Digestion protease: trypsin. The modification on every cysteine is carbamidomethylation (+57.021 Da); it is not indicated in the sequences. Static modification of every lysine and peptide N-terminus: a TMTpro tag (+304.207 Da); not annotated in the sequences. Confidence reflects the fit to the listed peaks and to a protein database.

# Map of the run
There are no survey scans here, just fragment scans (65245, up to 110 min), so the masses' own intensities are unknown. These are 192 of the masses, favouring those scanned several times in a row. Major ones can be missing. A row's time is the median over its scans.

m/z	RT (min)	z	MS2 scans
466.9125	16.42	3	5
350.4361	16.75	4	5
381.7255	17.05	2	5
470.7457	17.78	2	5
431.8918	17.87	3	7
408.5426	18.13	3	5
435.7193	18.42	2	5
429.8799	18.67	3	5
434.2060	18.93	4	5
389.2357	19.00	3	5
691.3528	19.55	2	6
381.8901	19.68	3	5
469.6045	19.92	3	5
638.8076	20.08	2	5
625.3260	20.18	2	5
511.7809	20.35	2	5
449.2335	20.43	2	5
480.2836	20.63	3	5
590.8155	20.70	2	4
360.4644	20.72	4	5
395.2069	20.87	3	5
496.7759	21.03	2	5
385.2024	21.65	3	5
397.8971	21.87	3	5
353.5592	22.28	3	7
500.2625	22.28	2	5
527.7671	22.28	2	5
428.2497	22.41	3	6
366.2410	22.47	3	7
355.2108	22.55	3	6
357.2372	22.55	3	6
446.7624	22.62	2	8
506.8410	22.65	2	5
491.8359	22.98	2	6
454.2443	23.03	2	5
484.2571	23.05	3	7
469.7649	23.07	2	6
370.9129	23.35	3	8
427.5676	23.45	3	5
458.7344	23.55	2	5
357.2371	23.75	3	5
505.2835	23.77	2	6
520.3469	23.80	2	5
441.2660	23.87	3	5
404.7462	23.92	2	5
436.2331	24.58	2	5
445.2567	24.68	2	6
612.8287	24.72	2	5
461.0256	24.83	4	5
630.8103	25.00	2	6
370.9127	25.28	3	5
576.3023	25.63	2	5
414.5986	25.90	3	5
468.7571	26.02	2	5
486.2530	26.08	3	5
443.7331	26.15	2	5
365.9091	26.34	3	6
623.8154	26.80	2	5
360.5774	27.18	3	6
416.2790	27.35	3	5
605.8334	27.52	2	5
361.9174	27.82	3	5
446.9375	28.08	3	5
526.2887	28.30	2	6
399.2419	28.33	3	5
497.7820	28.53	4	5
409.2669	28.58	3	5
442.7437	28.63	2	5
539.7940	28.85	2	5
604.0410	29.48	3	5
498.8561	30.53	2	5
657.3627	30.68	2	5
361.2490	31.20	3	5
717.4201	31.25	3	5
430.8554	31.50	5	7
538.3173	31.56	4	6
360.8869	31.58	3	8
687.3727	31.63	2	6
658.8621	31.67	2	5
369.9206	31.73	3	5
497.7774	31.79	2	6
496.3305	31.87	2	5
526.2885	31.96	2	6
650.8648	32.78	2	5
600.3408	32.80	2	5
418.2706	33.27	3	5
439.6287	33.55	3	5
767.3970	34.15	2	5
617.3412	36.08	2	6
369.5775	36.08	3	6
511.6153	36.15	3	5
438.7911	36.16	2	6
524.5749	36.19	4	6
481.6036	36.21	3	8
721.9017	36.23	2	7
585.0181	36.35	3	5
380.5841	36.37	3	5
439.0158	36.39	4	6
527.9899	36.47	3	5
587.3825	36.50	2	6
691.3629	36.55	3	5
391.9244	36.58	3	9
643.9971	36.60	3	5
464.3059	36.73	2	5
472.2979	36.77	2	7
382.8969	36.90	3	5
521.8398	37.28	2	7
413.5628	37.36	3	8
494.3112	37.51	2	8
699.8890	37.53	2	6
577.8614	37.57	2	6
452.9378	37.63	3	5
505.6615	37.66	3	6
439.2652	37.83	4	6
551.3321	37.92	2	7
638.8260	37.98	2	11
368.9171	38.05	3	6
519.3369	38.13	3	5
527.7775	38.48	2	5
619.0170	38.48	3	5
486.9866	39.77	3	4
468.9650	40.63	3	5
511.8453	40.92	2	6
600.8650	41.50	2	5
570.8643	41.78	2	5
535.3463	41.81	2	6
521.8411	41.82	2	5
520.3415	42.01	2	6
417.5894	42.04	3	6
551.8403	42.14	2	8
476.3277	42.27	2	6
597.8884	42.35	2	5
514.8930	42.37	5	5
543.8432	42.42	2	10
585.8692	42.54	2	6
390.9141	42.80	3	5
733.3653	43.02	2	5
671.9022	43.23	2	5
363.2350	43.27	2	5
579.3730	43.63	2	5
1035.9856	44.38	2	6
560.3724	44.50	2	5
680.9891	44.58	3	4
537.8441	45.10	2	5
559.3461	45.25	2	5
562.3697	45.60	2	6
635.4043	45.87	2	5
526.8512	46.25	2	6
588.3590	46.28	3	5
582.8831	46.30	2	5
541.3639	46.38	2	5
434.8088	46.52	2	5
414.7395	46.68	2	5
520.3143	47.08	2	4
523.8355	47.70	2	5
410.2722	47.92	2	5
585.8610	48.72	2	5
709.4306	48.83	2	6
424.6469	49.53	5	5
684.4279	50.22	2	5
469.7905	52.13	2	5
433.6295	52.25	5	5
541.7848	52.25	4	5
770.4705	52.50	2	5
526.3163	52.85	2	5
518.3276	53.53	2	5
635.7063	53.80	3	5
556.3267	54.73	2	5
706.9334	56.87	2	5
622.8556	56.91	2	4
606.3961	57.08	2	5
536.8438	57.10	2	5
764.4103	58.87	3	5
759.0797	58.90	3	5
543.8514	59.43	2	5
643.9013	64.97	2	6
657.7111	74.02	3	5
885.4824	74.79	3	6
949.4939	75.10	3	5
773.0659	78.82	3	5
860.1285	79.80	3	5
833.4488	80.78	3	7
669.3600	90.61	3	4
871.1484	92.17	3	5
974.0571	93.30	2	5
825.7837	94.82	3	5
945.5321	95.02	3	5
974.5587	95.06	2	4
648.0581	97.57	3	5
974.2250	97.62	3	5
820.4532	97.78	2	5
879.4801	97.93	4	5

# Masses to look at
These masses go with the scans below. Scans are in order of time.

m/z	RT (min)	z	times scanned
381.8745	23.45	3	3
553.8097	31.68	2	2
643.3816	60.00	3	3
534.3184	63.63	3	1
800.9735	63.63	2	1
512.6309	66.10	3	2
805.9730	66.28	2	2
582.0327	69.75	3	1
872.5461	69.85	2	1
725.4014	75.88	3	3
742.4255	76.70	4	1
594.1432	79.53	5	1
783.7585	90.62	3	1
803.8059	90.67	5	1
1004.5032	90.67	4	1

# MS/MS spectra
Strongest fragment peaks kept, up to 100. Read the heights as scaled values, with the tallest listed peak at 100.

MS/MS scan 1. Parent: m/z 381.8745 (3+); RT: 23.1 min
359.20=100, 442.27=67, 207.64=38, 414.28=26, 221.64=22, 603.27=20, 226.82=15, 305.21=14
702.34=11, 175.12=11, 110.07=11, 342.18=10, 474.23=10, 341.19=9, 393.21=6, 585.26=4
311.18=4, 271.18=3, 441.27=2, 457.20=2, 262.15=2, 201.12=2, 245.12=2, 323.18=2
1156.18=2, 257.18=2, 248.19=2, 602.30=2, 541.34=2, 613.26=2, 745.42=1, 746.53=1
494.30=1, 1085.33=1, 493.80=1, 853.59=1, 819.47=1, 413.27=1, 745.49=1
Possible sequences: {"HVEDPSR": 0.99}
Labelled peaks:
* 110.07 = immonium H
* 175.12 = y1
* 221.64 = b1 2+
* 245.12 = y2-NH3
* 262.15 = y2
* 271.18 = b2 2+
* 305.21 = whole tag
* 341.19 = y3-H2O
* 342.18 = y3-NH3
* 359.20 = y3
* 393.21 = b4 2+
* 414.28 = a1
* 442.27 = b1
* 457.20 = y4-NH3
* 474.23 = y4
* 541.34 = b2
* 585.26 = y5-H2O
* 603.27 = y5
* 702.34 = y6

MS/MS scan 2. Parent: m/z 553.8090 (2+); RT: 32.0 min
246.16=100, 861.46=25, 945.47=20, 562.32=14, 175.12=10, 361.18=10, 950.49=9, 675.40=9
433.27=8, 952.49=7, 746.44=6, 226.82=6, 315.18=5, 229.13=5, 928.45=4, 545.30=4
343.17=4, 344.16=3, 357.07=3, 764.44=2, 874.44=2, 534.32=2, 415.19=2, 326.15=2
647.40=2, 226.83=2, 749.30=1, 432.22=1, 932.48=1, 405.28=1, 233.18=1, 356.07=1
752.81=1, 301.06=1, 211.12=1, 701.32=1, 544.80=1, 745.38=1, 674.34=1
Possible sequences: {"QELAN[Deamidated]AR": 0.99}
Labelled peaks:
* 175.12 = y1
* 229.13 = y2-NH3
* 246.16 = y2
* 343.17 = y3-H2O
* 344.16 = y3-NH3
* 361.18 = y3
* 405.28 = a1
* 415.19 = y4-NH3
* 432.22 = y4
* 433.27 = b1
* 534.32 = a2
* 544.80 = prec-H2O 2+
* 545.30 = y5
* 562.32 = b2
* 647.40 = a3
* 674.34 = y6
* 675.40 = b3
* 746.44 = b4
* 861.46 = b5

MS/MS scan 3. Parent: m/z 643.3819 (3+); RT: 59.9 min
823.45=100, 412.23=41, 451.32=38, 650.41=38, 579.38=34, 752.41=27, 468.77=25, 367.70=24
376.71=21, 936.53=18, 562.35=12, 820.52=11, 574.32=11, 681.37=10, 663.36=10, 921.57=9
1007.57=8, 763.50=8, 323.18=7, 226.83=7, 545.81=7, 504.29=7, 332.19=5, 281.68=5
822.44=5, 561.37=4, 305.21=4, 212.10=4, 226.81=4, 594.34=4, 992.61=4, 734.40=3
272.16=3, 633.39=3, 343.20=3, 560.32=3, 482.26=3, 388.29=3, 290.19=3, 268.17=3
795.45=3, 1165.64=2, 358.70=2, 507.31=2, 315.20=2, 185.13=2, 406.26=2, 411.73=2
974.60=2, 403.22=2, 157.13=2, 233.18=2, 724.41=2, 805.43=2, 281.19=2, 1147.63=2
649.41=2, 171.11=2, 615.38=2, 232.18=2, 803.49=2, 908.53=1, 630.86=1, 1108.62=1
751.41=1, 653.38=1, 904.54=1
Possible sequences: {"TTSSAAIATGLAQK": 0.99}
Labelled peaks:
* 157.13 = int(AI-CO)
* 171.11 = int(GL)
* 185.13 = int(AI)
* 272.16 = int(TGL)
* 281.68 = y2-NH3 2+
* 290.19 = y2 2+
* 305.21 = whole tag
* 343.20 = int(SAAI)
* 406.26 = b1
* 451.32 = y1
* 507.31 = b2
* 561.37 = y2-H2O
* 562.35 = y2-NH3
* 579.38 = y2
* 594.34 = b3
* 615.38 = y10-H2O 2+
* 633.39 = y3-NH3
* 650.41 = y3
* 653.38 = a4
* 663.36 = b4-H2O
* 681.37 = b4
* 724.41 = a5
* 734.40 = b5-H2O
* 752.41 = b5
* 763.50 = y4
* 795.45 = a6
* 803.49 = y5-NH3
* 805.43 = b6-H2O
* 820.52 = y5
* 823.45 = b6
* 904.54 = y6-NH3
* 908.53 = a7
* 921.57 = y6
* 936.53 = b7
* 974.60 = y7-H2O
* 992.61 = y7
* 1007.57 = b8
* 1108.62 = b9
* 1147.63 = b10-H2O
* 1165.64 = b10

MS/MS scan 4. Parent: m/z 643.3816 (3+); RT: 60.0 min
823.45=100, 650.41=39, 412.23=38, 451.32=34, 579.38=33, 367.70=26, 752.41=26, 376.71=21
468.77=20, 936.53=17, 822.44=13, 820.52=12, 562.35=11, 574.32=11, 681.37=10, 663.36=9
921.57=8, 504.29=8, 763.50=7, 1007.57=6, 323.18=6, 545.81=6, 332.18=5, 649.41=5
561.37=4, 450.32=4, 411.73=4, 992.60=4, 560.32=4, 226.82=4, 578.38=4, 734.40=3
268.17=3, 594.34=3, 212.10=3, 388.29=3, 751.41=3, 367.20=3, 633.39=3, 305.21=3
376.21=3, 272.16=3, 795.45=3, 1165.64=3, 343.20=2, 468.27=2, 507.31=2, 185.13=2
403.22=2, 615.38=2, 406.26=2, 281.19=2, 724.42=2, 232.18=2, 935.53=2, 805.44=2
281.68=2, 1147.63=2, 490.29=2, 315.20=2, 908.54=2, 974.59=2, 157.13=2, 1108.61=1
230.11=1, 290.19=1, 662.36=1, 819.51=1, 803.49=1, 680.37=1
The same precursor as scan 3 and at about the same time. Shared peaks include that scan's y1, y2, y2 2+, y3, y4, y5, y6 and y7.
Possible sequences: {"TTSSAAIATGLAQK": 0.99}
Labelled peaks:
* 157.13 = int(AI-CO)
* 185.13 = int(AI)
* 212.10 = int(SAA-H2O)
* 230.11 = int(SAA)
* 272.16 = int(TGL)
* 281.68 = y2-NH3 2+
* 290.19 = y2 2+
* 305.21 = whole tag
* 343.20 = int(SAAI)
* 406.26 = b1
* 451.32 = y1
* 507.31 = b2
* 561.37 = y2-H2O
* 562.35 = y2-NH3
* 579.38 = y2
* 594.34 = b3
* 615.38 = y10-H2O 2+
* 633.39 = y3-NH3
* 650.41 = y3
* 663.36 = b4-H2O
* 681.37 = b4
* 724.42 = a5
* 734.40 = b5-H2O
* 752.41 = b5
* 763.50 = y4
* 795.45 = a6
* 803.49 = y5-NH3
* 805.44 = b6-H2O
* 820.52 = y5
* 823.45 = b6
* 908.54 = a7
* 921.57 = y6
* 936.53 = b7
* 974.59 = y7-H2O
* 992.60 = y7
* 1007.57 = b8
* 1108.61 = b9
* 1147.63 = b10-H2O
* 1165.64 = b10

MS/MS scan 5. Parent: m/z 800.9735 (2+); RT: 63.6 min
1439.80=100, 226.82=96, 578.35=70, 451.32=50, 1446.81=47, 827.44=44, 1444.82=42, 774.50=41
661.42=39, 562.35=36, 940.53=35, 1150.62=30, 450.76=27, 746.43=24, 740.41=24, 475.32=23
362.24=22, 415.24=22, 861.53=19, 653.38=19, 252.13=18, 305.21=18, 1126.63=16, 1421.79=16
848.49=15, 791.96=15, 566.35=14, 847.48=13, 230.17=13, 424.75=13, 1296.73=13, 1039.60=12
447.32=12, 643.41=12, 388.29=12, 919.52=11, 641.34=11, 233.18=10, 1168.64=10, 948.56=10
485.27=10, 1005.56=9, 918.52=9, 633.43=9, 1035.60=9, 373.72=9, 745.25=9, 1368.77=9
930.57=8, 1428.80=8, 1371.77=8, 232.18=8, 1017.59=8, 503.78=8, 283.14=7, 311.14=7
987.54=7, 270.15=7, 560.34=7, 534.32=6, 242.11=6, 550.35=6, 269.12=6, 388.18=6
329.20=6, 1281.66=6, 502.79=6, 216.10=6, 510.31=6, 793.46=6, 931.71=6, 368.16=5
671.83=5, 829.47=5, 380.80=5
Possible sequences: {"GLSVLSSSDK": 0.99}
Labelled peaks:
* 305.21 = whole tag
* 362.24 = b1
* 447.32 = a2
* 451.32 = y1
* 475.32 = b2
* 562.35 = b3
* 566.35 = y2
* 633.43 = a4
* 643.41 = b4-H2O
* 653.38 = y3
* 661.42 = b4
* 740.41 = y4
* 774.50 = b5
* 791.96 = prec-H2O 2+
* 827.44 = y5
* 861.53 = b6
* 930.57 = b7-H2O
* 940.53 = y6
* 948.56 = b7
* 1017.59 = b8-H2O
* 1035.60 = b8
* 1039.60 = y7
* 1126.63 = y8
* 1150.62 = b9

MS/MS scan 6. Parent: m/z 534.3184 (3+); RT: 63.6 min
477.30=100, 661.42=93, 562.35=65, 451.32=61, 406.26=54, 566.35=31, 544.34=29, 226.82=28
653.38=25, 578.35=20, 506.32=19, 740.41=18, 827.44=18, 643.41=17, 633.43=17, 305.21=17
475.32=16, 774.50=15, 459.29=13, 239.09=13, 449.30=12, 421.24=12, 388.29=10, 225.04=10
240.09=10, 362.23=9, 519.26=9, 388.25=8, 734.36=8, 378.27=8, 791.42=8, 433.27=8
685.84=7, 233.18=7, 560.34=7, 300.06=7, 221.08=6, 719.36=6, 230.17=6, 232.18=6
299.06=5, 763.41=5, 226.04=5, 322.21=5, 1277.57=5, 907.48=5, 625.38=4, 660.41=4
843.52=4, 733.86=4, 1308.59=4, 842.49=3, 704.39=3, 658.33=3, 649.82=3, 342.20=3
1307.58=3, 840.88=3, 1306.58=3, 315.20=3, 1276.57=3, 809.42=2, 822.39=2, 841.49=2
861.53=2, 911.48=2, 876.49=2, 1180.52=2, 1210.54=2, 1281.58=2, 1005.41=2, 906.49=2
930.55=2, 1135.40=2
Same neutral mass as scan 5, at another charge and at about the same time. Shared peaks include scan 5's b4, b5, b6, y1, y2, y3, y4 and y5.
Possible sequences: {"GLSVLSSSDK": 0.99}
Labelled peaks:
* 305.21 = whole tag
* 362.23 = b1
* 451.32 = y1
* 475.32 = b2
* 544.34 = b3-H2O
* 562.35 = b3
* 566.35 = y2
* 633.43 = a4
* 643.41 = b4-H2O
* 653.38 = y3
* 661.42 = b4
* 740.41 = y4
* 774.50 = b5
* 809.42 = y5-H2O
* 827.44 = y5
* 843.52 = b6-H2O
* 861.53 = b6
* 930.55 = b7-H2O

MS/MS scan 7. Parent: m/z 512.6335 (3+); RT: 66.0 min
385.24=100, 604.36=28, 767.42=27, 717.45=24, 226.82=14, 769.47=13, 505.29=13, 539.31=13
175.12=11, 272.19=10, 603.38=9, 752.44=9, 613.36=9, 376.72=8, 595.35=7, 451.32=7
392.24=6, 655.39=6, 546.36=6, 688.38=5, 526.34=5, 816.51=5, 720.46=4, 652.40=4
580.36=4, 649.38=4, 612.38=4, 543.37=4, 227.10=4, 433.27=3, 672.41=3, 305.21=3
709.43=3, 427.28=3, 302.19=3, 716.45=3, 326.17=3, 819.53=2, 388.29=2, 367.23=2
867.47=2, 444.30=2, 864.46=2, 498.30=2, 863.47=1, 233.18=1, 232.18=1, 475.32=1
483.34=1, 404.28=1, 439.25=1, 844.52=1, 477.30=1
Possible sequences: {"SFIDPEVLRR": 0.99}
Labelled peaks:
* 175.12 = y1
* 227.10 = int(PE)
* 272.19 = y4 2+
* 305.21 = whole tag
* 326.17 = int(IDP)
* 376.72 = y6-NH3 2+
* 385.24 = y6 2+
* 392.24 = b1
* 427.28 = y3-NH3
* 439.25 = int(PEVL)
* 444.30 = y3
* 498.30 = int(EVLR)
* 526.34 = y4-NH3
* 539.31 = b2
* 543.37 = y4
* 595.35 = int(PEVLR)
* 652.40 = b3
* 655.39 = y5-NH3
* 672.41 = y5
* 752.44 = y6-NH3
* 767.42 = b4
* 769.47 = y6
* 867.47 = y7-NH3

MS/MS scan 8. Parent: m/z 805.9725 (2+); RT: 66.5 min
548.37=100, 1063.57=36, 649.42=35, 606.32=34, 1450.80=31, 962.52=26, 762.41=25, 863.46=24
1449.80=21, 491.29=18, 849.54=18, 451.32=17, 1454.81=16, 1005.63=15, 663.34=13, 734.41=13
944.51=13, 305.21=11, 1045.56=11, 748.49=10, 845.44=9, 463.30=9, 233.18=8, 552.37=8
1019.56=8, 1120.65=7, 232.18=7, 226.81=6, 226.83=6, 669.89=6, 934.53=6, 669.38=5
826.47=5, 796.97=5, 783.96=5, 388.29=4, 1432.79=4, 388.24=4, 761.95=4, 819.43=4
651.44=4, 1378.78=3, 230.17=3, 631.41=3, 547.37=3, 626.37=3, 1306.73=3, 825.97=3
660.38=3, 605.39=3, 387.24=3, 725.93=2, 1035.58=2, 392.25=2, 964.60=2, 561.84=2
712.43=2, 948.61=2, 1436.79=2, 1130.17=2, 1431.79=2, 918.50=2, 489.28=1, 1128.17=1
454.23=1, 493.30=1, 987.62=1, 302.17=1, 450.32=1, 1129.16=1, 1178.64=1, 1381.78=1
Possible sequences: {"WN[Deamidated]GVTVTPK": 0.99}
Labelled peaks:
* 302.17 = int(TVT)
* 305.21 = whole tag
* 451.32 = y1
* 463.30 = a1
* 491.29 = b1
* 548.37 = y2
* 606.32 = b2
* 631.41 = y3-H2O
* 649.42 = y3
* 663.34 = b3
* 734.41 = a4
* 748.49 = y4
* 762.41 = b4
* 796.97 = prec-H2O 2+
* 845.44 = b5-H2O
* 849.54 = y5
* 863.46 = b5
* 934.53 = a6
* 944.51 = b6-H2O
* 948.61 = y6
* 962.52 = b6
* 987.62 = y7-H2O
* 1005.63 = y7
* 1035.58 = a7
* 1045.56 = b7-H2O
* 1063.57 = b7
* 1120.65 = y8

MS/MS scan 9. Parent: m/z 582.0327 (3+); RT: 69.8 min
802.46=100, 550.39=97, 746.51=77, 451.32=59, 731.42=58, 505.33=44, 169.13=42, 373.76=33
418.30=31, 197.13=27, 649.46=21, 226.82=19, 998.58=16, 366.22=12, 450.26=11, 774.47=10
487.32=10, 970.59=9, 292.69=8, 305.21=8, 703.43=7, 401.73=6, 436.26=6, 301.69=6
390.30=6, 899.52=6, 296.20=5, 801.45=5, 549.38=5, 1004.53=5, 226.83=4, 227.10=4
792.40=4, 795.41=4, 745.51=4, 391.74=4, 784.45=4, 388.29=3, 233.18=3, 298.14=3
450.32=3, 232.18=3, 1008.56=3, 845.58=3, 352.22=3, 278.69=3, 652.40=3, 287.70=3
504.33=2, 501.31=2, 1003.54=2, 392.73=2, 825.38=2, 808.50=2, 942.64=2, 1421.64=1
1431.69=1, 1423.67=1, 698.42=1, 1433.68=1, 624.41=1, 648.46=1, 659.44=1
Possible sequences: {"ISPEAPVPVVK": 0.99}
Labelled peaks:
* 169.13 = int(PV-CO)
* 197.13 = int(PV)
* 227.10 = int(PE)
* 296.20 = int(VPV)
* 298.14 = int(PEA)
* 305.21 = whole tag
* 373.76 = y4 2+
* 390.30 = a1
* 418.30 = b1
* 451.32 = y1
* 487.32 = b2-H2O
* 505.33 = b2
* 550.39 = y2
* 649.46 = y3
* 703.43 = a4
* 731.42 = b4
* 746.51 = y4
* 774.47 = a5
* 784.45 = b5-H2O
* 802.46 = b5
* 845.58 = y5
* 899.52 = b6
* 970.59 = a7
* 998.58 = b7

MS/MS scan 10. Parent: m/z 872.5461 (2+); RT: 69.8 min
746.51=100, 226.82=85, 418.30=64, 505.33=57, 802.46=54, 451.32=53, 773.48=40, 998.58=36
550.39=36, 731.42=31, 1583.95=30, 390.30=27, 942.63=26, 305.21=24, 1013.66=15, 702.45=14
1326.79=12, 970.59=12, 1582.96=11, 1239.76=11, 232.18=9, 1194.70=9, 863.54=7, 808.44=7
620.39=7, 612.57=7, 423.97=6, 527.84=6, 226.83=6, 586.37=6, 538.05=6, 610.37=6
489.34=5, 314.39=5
The same neutral mass as scan 9, at another charge and at about the same time. The peaks in common include scan 9's b1, b2, b4, b5, b7, y1, y2 and y4.
Possible sequences: {"ISPEAPVPVVK": 0.99}
Labelled peaks:
* 305.21 = whole tag
* 390.30 = a1
* 418.30 = b1
* 451.32 = y1
* 505.33 = b2
* 550.39 = y2
* 620.39 = y9 2+
* 731.42 = b4
* 746.51 = y4
* 802.46 = b5
* 863.54 = prec-H2O 2+
* 942.63 = y6
* 970.59 = a7
* 998.58 = b7
* 1013.66 = y7
* 1194.70 = b9
* 1239.76 = y9
* 1326.79 = y10

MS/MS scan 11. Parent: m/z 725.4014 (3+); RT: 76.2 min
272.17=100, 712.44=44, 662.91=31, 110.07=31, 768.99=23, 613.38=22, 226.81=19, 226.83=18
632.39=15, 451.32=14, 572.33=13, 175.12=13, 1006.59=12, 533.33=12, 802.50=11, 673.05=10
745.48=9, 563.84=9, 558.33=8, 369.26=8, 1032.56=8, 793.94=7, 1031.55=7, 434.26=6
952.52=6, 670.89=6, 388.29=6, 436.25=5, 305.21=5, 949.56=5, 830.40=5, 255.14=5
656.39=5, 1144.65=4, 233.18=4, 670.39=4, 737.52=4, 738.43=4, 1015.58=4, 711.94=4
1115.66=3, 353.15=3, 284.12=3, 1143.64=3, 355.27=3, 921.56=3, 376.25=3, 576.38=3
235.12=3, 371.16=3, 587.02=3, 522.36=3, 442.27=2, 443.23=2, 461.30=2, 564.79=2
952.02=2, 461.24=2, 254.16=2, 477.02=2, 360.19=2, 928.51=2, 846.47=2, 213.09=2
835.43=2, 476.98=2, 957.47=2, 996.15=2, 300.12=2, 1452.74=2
Possible sequences: {"EVVIGFGHPVYTIADPR": 0.99}
Labelled peaks:
* 110.07 = immonium H
* 175.12 = y1
* 213.09 = int(DP)
* 235.12 = int(HP)
* 254.16 = y2-H2O
* 255.14 = y2-NH3
* 272.17 = y2
* 284.12 = int(ADP)
* 305.21 = whole tag
* 360.19 = int(PVY)
* 434.26 = b1
* 461.24 = int(PVYT)
* 533.33 = b2
* 572.33 = b8 2+
* 632.39 = b3
* 670.39 = b10 2+
* 670.89 = b10 2+ isotope
* 745.48 = b4
* 802.50 = b5
* 835.43 = y7
* 949.56 = b6
* 952.02 = b15 2+
* 1006.59 = b7
* 1031.55 = y9
* 1032.56 = y9 isotope
* 1115.66 = a8
* 1143.64 = b8
* 1144.65 = b8 isotope

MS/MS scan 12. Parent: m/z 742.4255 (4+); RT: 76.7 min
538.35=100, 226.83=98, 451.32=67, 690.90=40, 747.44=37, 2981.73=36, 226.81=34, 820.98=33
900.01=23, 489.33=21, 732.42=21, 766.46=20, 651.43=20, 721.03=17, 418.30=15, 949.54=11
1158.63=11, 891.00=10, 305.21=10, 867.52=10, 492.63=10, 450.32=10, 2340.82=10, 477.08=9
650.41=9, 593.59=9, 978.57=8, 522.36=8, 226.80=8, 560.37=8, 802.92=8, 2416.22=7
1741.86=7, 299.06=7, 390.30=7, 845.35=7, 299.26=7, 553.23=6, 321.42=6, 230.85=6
Possible sequences: {"LAAGDTDKLFGTVTTTDISK": 0.99}
Labelled peaks:
* 305.21 = whole tag
* 390.30 = a1
* 418.30 = b1
* 451.32 = y1
* 489.33 = b2
* 538.35 = y2
* 560.37 = b3
* 651.43 = y3
* 690.90 = b8 2+
* 732.42 = b5
* 747.44 = b9 2+
* 766.46 = y4
* 820.98 = b10 2+
* 867.52 = y5
* 891.00 = b12-H2O 2+
* 900.01 = b12 2+
* 949.54 = b13 2+
* 1158.63 = b17 2+

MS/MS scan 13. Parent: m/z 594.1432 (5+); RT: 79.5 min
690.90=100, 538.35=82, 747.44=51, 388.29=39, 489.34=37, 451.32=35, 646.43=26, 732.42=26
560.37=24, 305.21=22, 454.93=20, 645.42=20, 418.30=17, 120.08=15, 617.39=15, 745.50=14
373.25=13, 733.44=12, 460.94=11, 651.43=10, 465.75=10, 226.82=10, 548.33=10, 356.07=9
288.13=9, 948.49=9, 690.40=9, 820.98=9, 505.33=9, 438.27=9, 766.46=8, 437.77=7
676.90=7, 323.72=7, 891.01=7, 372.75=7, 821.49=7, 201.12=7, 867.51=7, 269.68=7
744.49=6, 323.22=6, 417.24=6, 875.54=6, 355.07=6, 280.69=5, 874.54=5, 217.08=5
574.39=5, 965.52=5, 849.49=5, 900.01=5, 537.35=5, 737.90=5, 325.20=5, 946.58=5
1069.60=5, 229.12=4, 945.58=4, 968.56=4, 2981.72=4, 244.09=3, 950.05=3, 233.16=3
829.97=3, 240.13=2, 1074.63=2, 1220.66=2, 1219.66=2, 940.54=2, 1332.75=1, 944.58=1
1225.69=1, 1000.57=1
Same neutral mass as scan 12, in a different charge state, but 3 min later. Shared peaks include scan 12's b9 2+, b10 2+, b12 2+, y1, y2, y3, y4 and y5.
Possible sequences: {"LAAGDTDKLFGTVTTTDISK": 0.99}
Labelled peaks:
* 120.08 = immonium F
* 201.12 = int(TV)
* 217.08 = int(DT)
* 229.12 = int(DI)
* 244.09 = int(AGD)
* 269.68 = y2 2+
* 305.21 = whole tag
* 418.30 = b1
* 451.32 = y1
* 489.34 = b2
* 538.35 = y2
* 548.33 = int(DK)
* 560.37 = b3
* 617.39 = b4
* 651.43 = y3
* 690.90 = b8 2+
* 732.42 = b5
* 747.44 = b9 2+
* 766.46 = y4
* 820.98 = b10 2+
* 849.49 = b11 2+
* 867.51 = y5
* 891.01 = b12-H2O 2+
* 900.01 = b12 2+
* 940.54 = b13-H2O 2+
* 948.49 = b7
* 968.56 = y6
* 1069.60 = y7

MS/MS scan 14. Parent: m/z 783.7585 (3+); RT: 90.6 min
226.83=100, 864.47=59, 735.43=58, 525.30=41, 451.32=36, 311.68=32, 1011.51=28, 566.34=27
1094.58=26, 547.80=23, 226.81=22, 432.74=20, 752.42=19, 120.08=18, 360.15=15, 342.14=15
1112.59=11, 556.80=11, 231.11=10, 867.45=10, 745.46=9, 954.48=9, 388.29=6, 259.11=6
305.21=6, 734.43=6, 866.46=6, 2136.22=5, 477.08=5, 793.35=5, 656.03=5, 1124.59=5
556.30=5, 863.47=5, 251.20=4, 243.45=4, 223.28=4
Possible sequences: {"GYPIEFTILGSDWDK": 0.65, "GYPIEFTLLGSDWDK": 0.35}
The sequence fits with Ile and with Leu.
Labelled peaks, assuming the first:
* 120.08 = immonium F
* 305.21 = whole tag
* 451.32 = y1
* 525.30 = b2
* 566.34 = y2
* 735.43 = b4
* 752.42 = y3
* 864.47 = b5
* 867.45 = y4
* 954.48 = y5
* 1011.51 = y6
* 1094.58 = b7-H2O
* 1112.59 = b7
* 1124.59 = y7

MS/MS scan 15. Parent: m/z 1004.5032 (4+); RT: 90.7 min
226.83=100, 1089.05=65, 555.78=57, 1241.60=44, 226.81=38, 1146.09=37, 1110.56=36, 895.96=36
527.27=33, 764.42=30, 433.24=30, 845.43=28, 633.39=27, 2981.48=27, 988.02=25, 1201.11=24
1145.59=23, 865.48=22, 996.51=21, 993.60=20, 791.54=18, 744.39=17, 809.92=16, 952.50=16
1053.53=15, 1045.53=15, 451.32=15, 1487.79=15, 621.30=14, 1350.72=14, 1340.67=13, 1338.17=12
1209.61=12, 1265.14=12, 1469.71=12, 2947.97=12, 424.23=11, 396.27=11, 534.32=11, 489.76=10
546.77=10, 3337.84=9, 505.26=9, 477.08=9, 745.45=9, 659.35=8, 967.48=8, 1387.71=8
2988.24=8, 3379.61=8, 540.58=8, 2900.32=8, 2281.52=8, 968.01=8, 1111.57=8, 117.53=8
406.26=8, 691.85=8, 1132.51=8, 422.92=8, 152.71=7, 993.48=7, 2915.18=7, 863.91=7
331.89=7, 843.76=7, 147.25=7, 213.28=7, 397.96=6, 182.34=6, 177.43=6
Possible sequences: {"TQVMTMGGMVEQQLSDAITAMHNQDSDLAKR": 0.99}
Labelled peaks:
* 226.83 = y3 3+
* 396.27 = y4 2+
* 406.26 = b1
* 534.32 = b2
* 633.39 = b3
* 744.39 = y10 2+
* 764.42 = b4
* 791.54 = y4
* 809.92 = y11 2+
* 845.43 = y12 2+
* 865.48 = b5
* 895.96 = y13 2+
* 952.50 = y14 2+
* 988.02 = y15 2+
* 993.60 = y6
* 996.51 = b6
* 1045.53 = y16 2+
* 1053.53 = b7
* 1089.05 = y17 2+
* 1110.56 = b8
* 1145.59 = y18 2+
* 1146.09 = y18 2+ isotope
* 1201.11 = y19-NH3 2+
* 1209.61 = y19 2+
* 1241.60 = b9
* 1265.14 = y20-NH3 2+
* 1338.17 = y21 2+
* 1340.67 = b10
* 1350.72 = y9
* 1387.71 = y22 2+
* 1469.71 = b11
* 1487.79 = y10

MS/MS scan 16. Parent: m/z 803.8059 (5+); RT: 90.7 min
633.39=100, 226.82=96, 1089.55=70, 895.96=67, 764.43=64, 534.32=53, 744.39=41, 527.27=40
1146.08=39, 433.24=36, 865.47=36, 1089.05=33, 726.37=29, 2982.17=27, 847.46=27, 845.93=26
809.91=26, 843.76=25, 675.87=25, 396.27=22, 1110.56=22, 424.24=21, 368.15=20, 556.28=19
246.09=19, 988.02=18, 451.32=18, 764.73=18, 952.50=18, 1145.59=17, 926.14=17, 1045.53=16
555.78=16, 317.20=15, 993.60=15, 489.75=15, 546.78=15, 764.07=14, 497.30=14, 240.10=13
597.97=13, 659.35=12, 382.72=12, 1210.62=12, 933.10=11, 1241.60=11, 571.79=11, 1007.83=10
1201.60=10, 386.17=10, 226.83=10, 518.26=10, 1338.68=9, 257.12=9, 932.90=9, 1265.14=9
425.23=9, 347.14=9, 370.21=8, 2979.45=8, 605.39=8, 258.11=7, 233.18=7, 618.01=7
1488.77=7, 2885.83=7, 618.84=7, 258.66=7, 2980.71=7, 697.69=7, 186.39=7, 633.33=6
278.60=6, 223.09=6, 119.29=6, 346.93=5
Same neutral mass as scan 15, in a different charge state and at about the same time. Shared peaks include scan 15's y10 2+, y11 2+, y13 2+, y14 2+, y15 2+, y16 2+, y17 2+ and y18 2+.
Possible sequences: {"TQVMTMGGMVEQQLSDAITAMHNQDSDLAKR": 0.99}
Labelled peaks:
* 240.10 = int(EQ-H2O)
* 246.09 = int(MGG)
* 257.12 = int(QQ)
* 258.11 = int(EQ)
* 347.14 = int(TMGG)
* 368.15 = int(EQQ-H2O)
* 370.21 = int(QQL)
* 386.17 = int(EQQ)
* 396.27 = y4 2+
* 497.30 = y6 2+
* 534.32 = b2
* 605.39 = a3
* 618.84 = y8 2+
* 633.39 = b3
* 675.87 = y9 2+
* 726.37 = y17 3+
* 744.39 = y10 2+
* 764.07 = y18 3+
* 764.43 = b4
* 809.91 = y11 2+
* 847.46 = b5-H2O
* 865.47 = b5
* 895.96 = y13 2+
* 952.50 = y14 2+
* 988.02 = y15 2+
* 993.60 = y6
* 1045.53 = y16 2+
* 1089.05 = y17 2+
* 1089.55 = y17 2+ isotope
* 1110.56 = b8
* 1145.59 = y18 2+
* 1146.08 = y18 2+ isotope
* 1241.60 = b9
* 1265.14 = y20-NH3 2+

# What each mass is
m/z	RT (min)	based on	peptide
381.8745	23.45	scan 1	HVEDPSR
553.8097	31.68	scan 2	QELAN[Deamidated]AR
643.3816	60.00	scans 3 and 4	TTSSAAIATGLAQK
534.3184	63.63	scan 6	GLSVLSSSDK
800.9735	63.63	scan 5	GLSVLSSSDK
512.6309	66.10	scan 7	SFIDPEVLRR
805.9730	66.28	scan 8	WN[Deamidated]GVTVTPK
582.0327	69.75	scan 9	ISPEAPVPVVK
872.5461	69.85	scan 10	ISPEAPVPVVK
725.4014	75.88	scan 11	EVVIGFGHPVYTIADPR
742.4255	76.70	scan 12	LAAGDTDKLFGTVTTTDISK
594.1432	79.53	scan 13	LAAGDTDKLFGTVTTTDISK
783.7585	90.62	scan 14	GYPIEFTILGSDWDK (I or L uncertain)
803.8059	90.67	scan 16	TQVMTMGGMVEQQLSDAITAMHNQDSDLAKR
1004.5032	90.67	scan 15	TQVMTMGGMVEQQLSDAITAMHNQDSDLAKR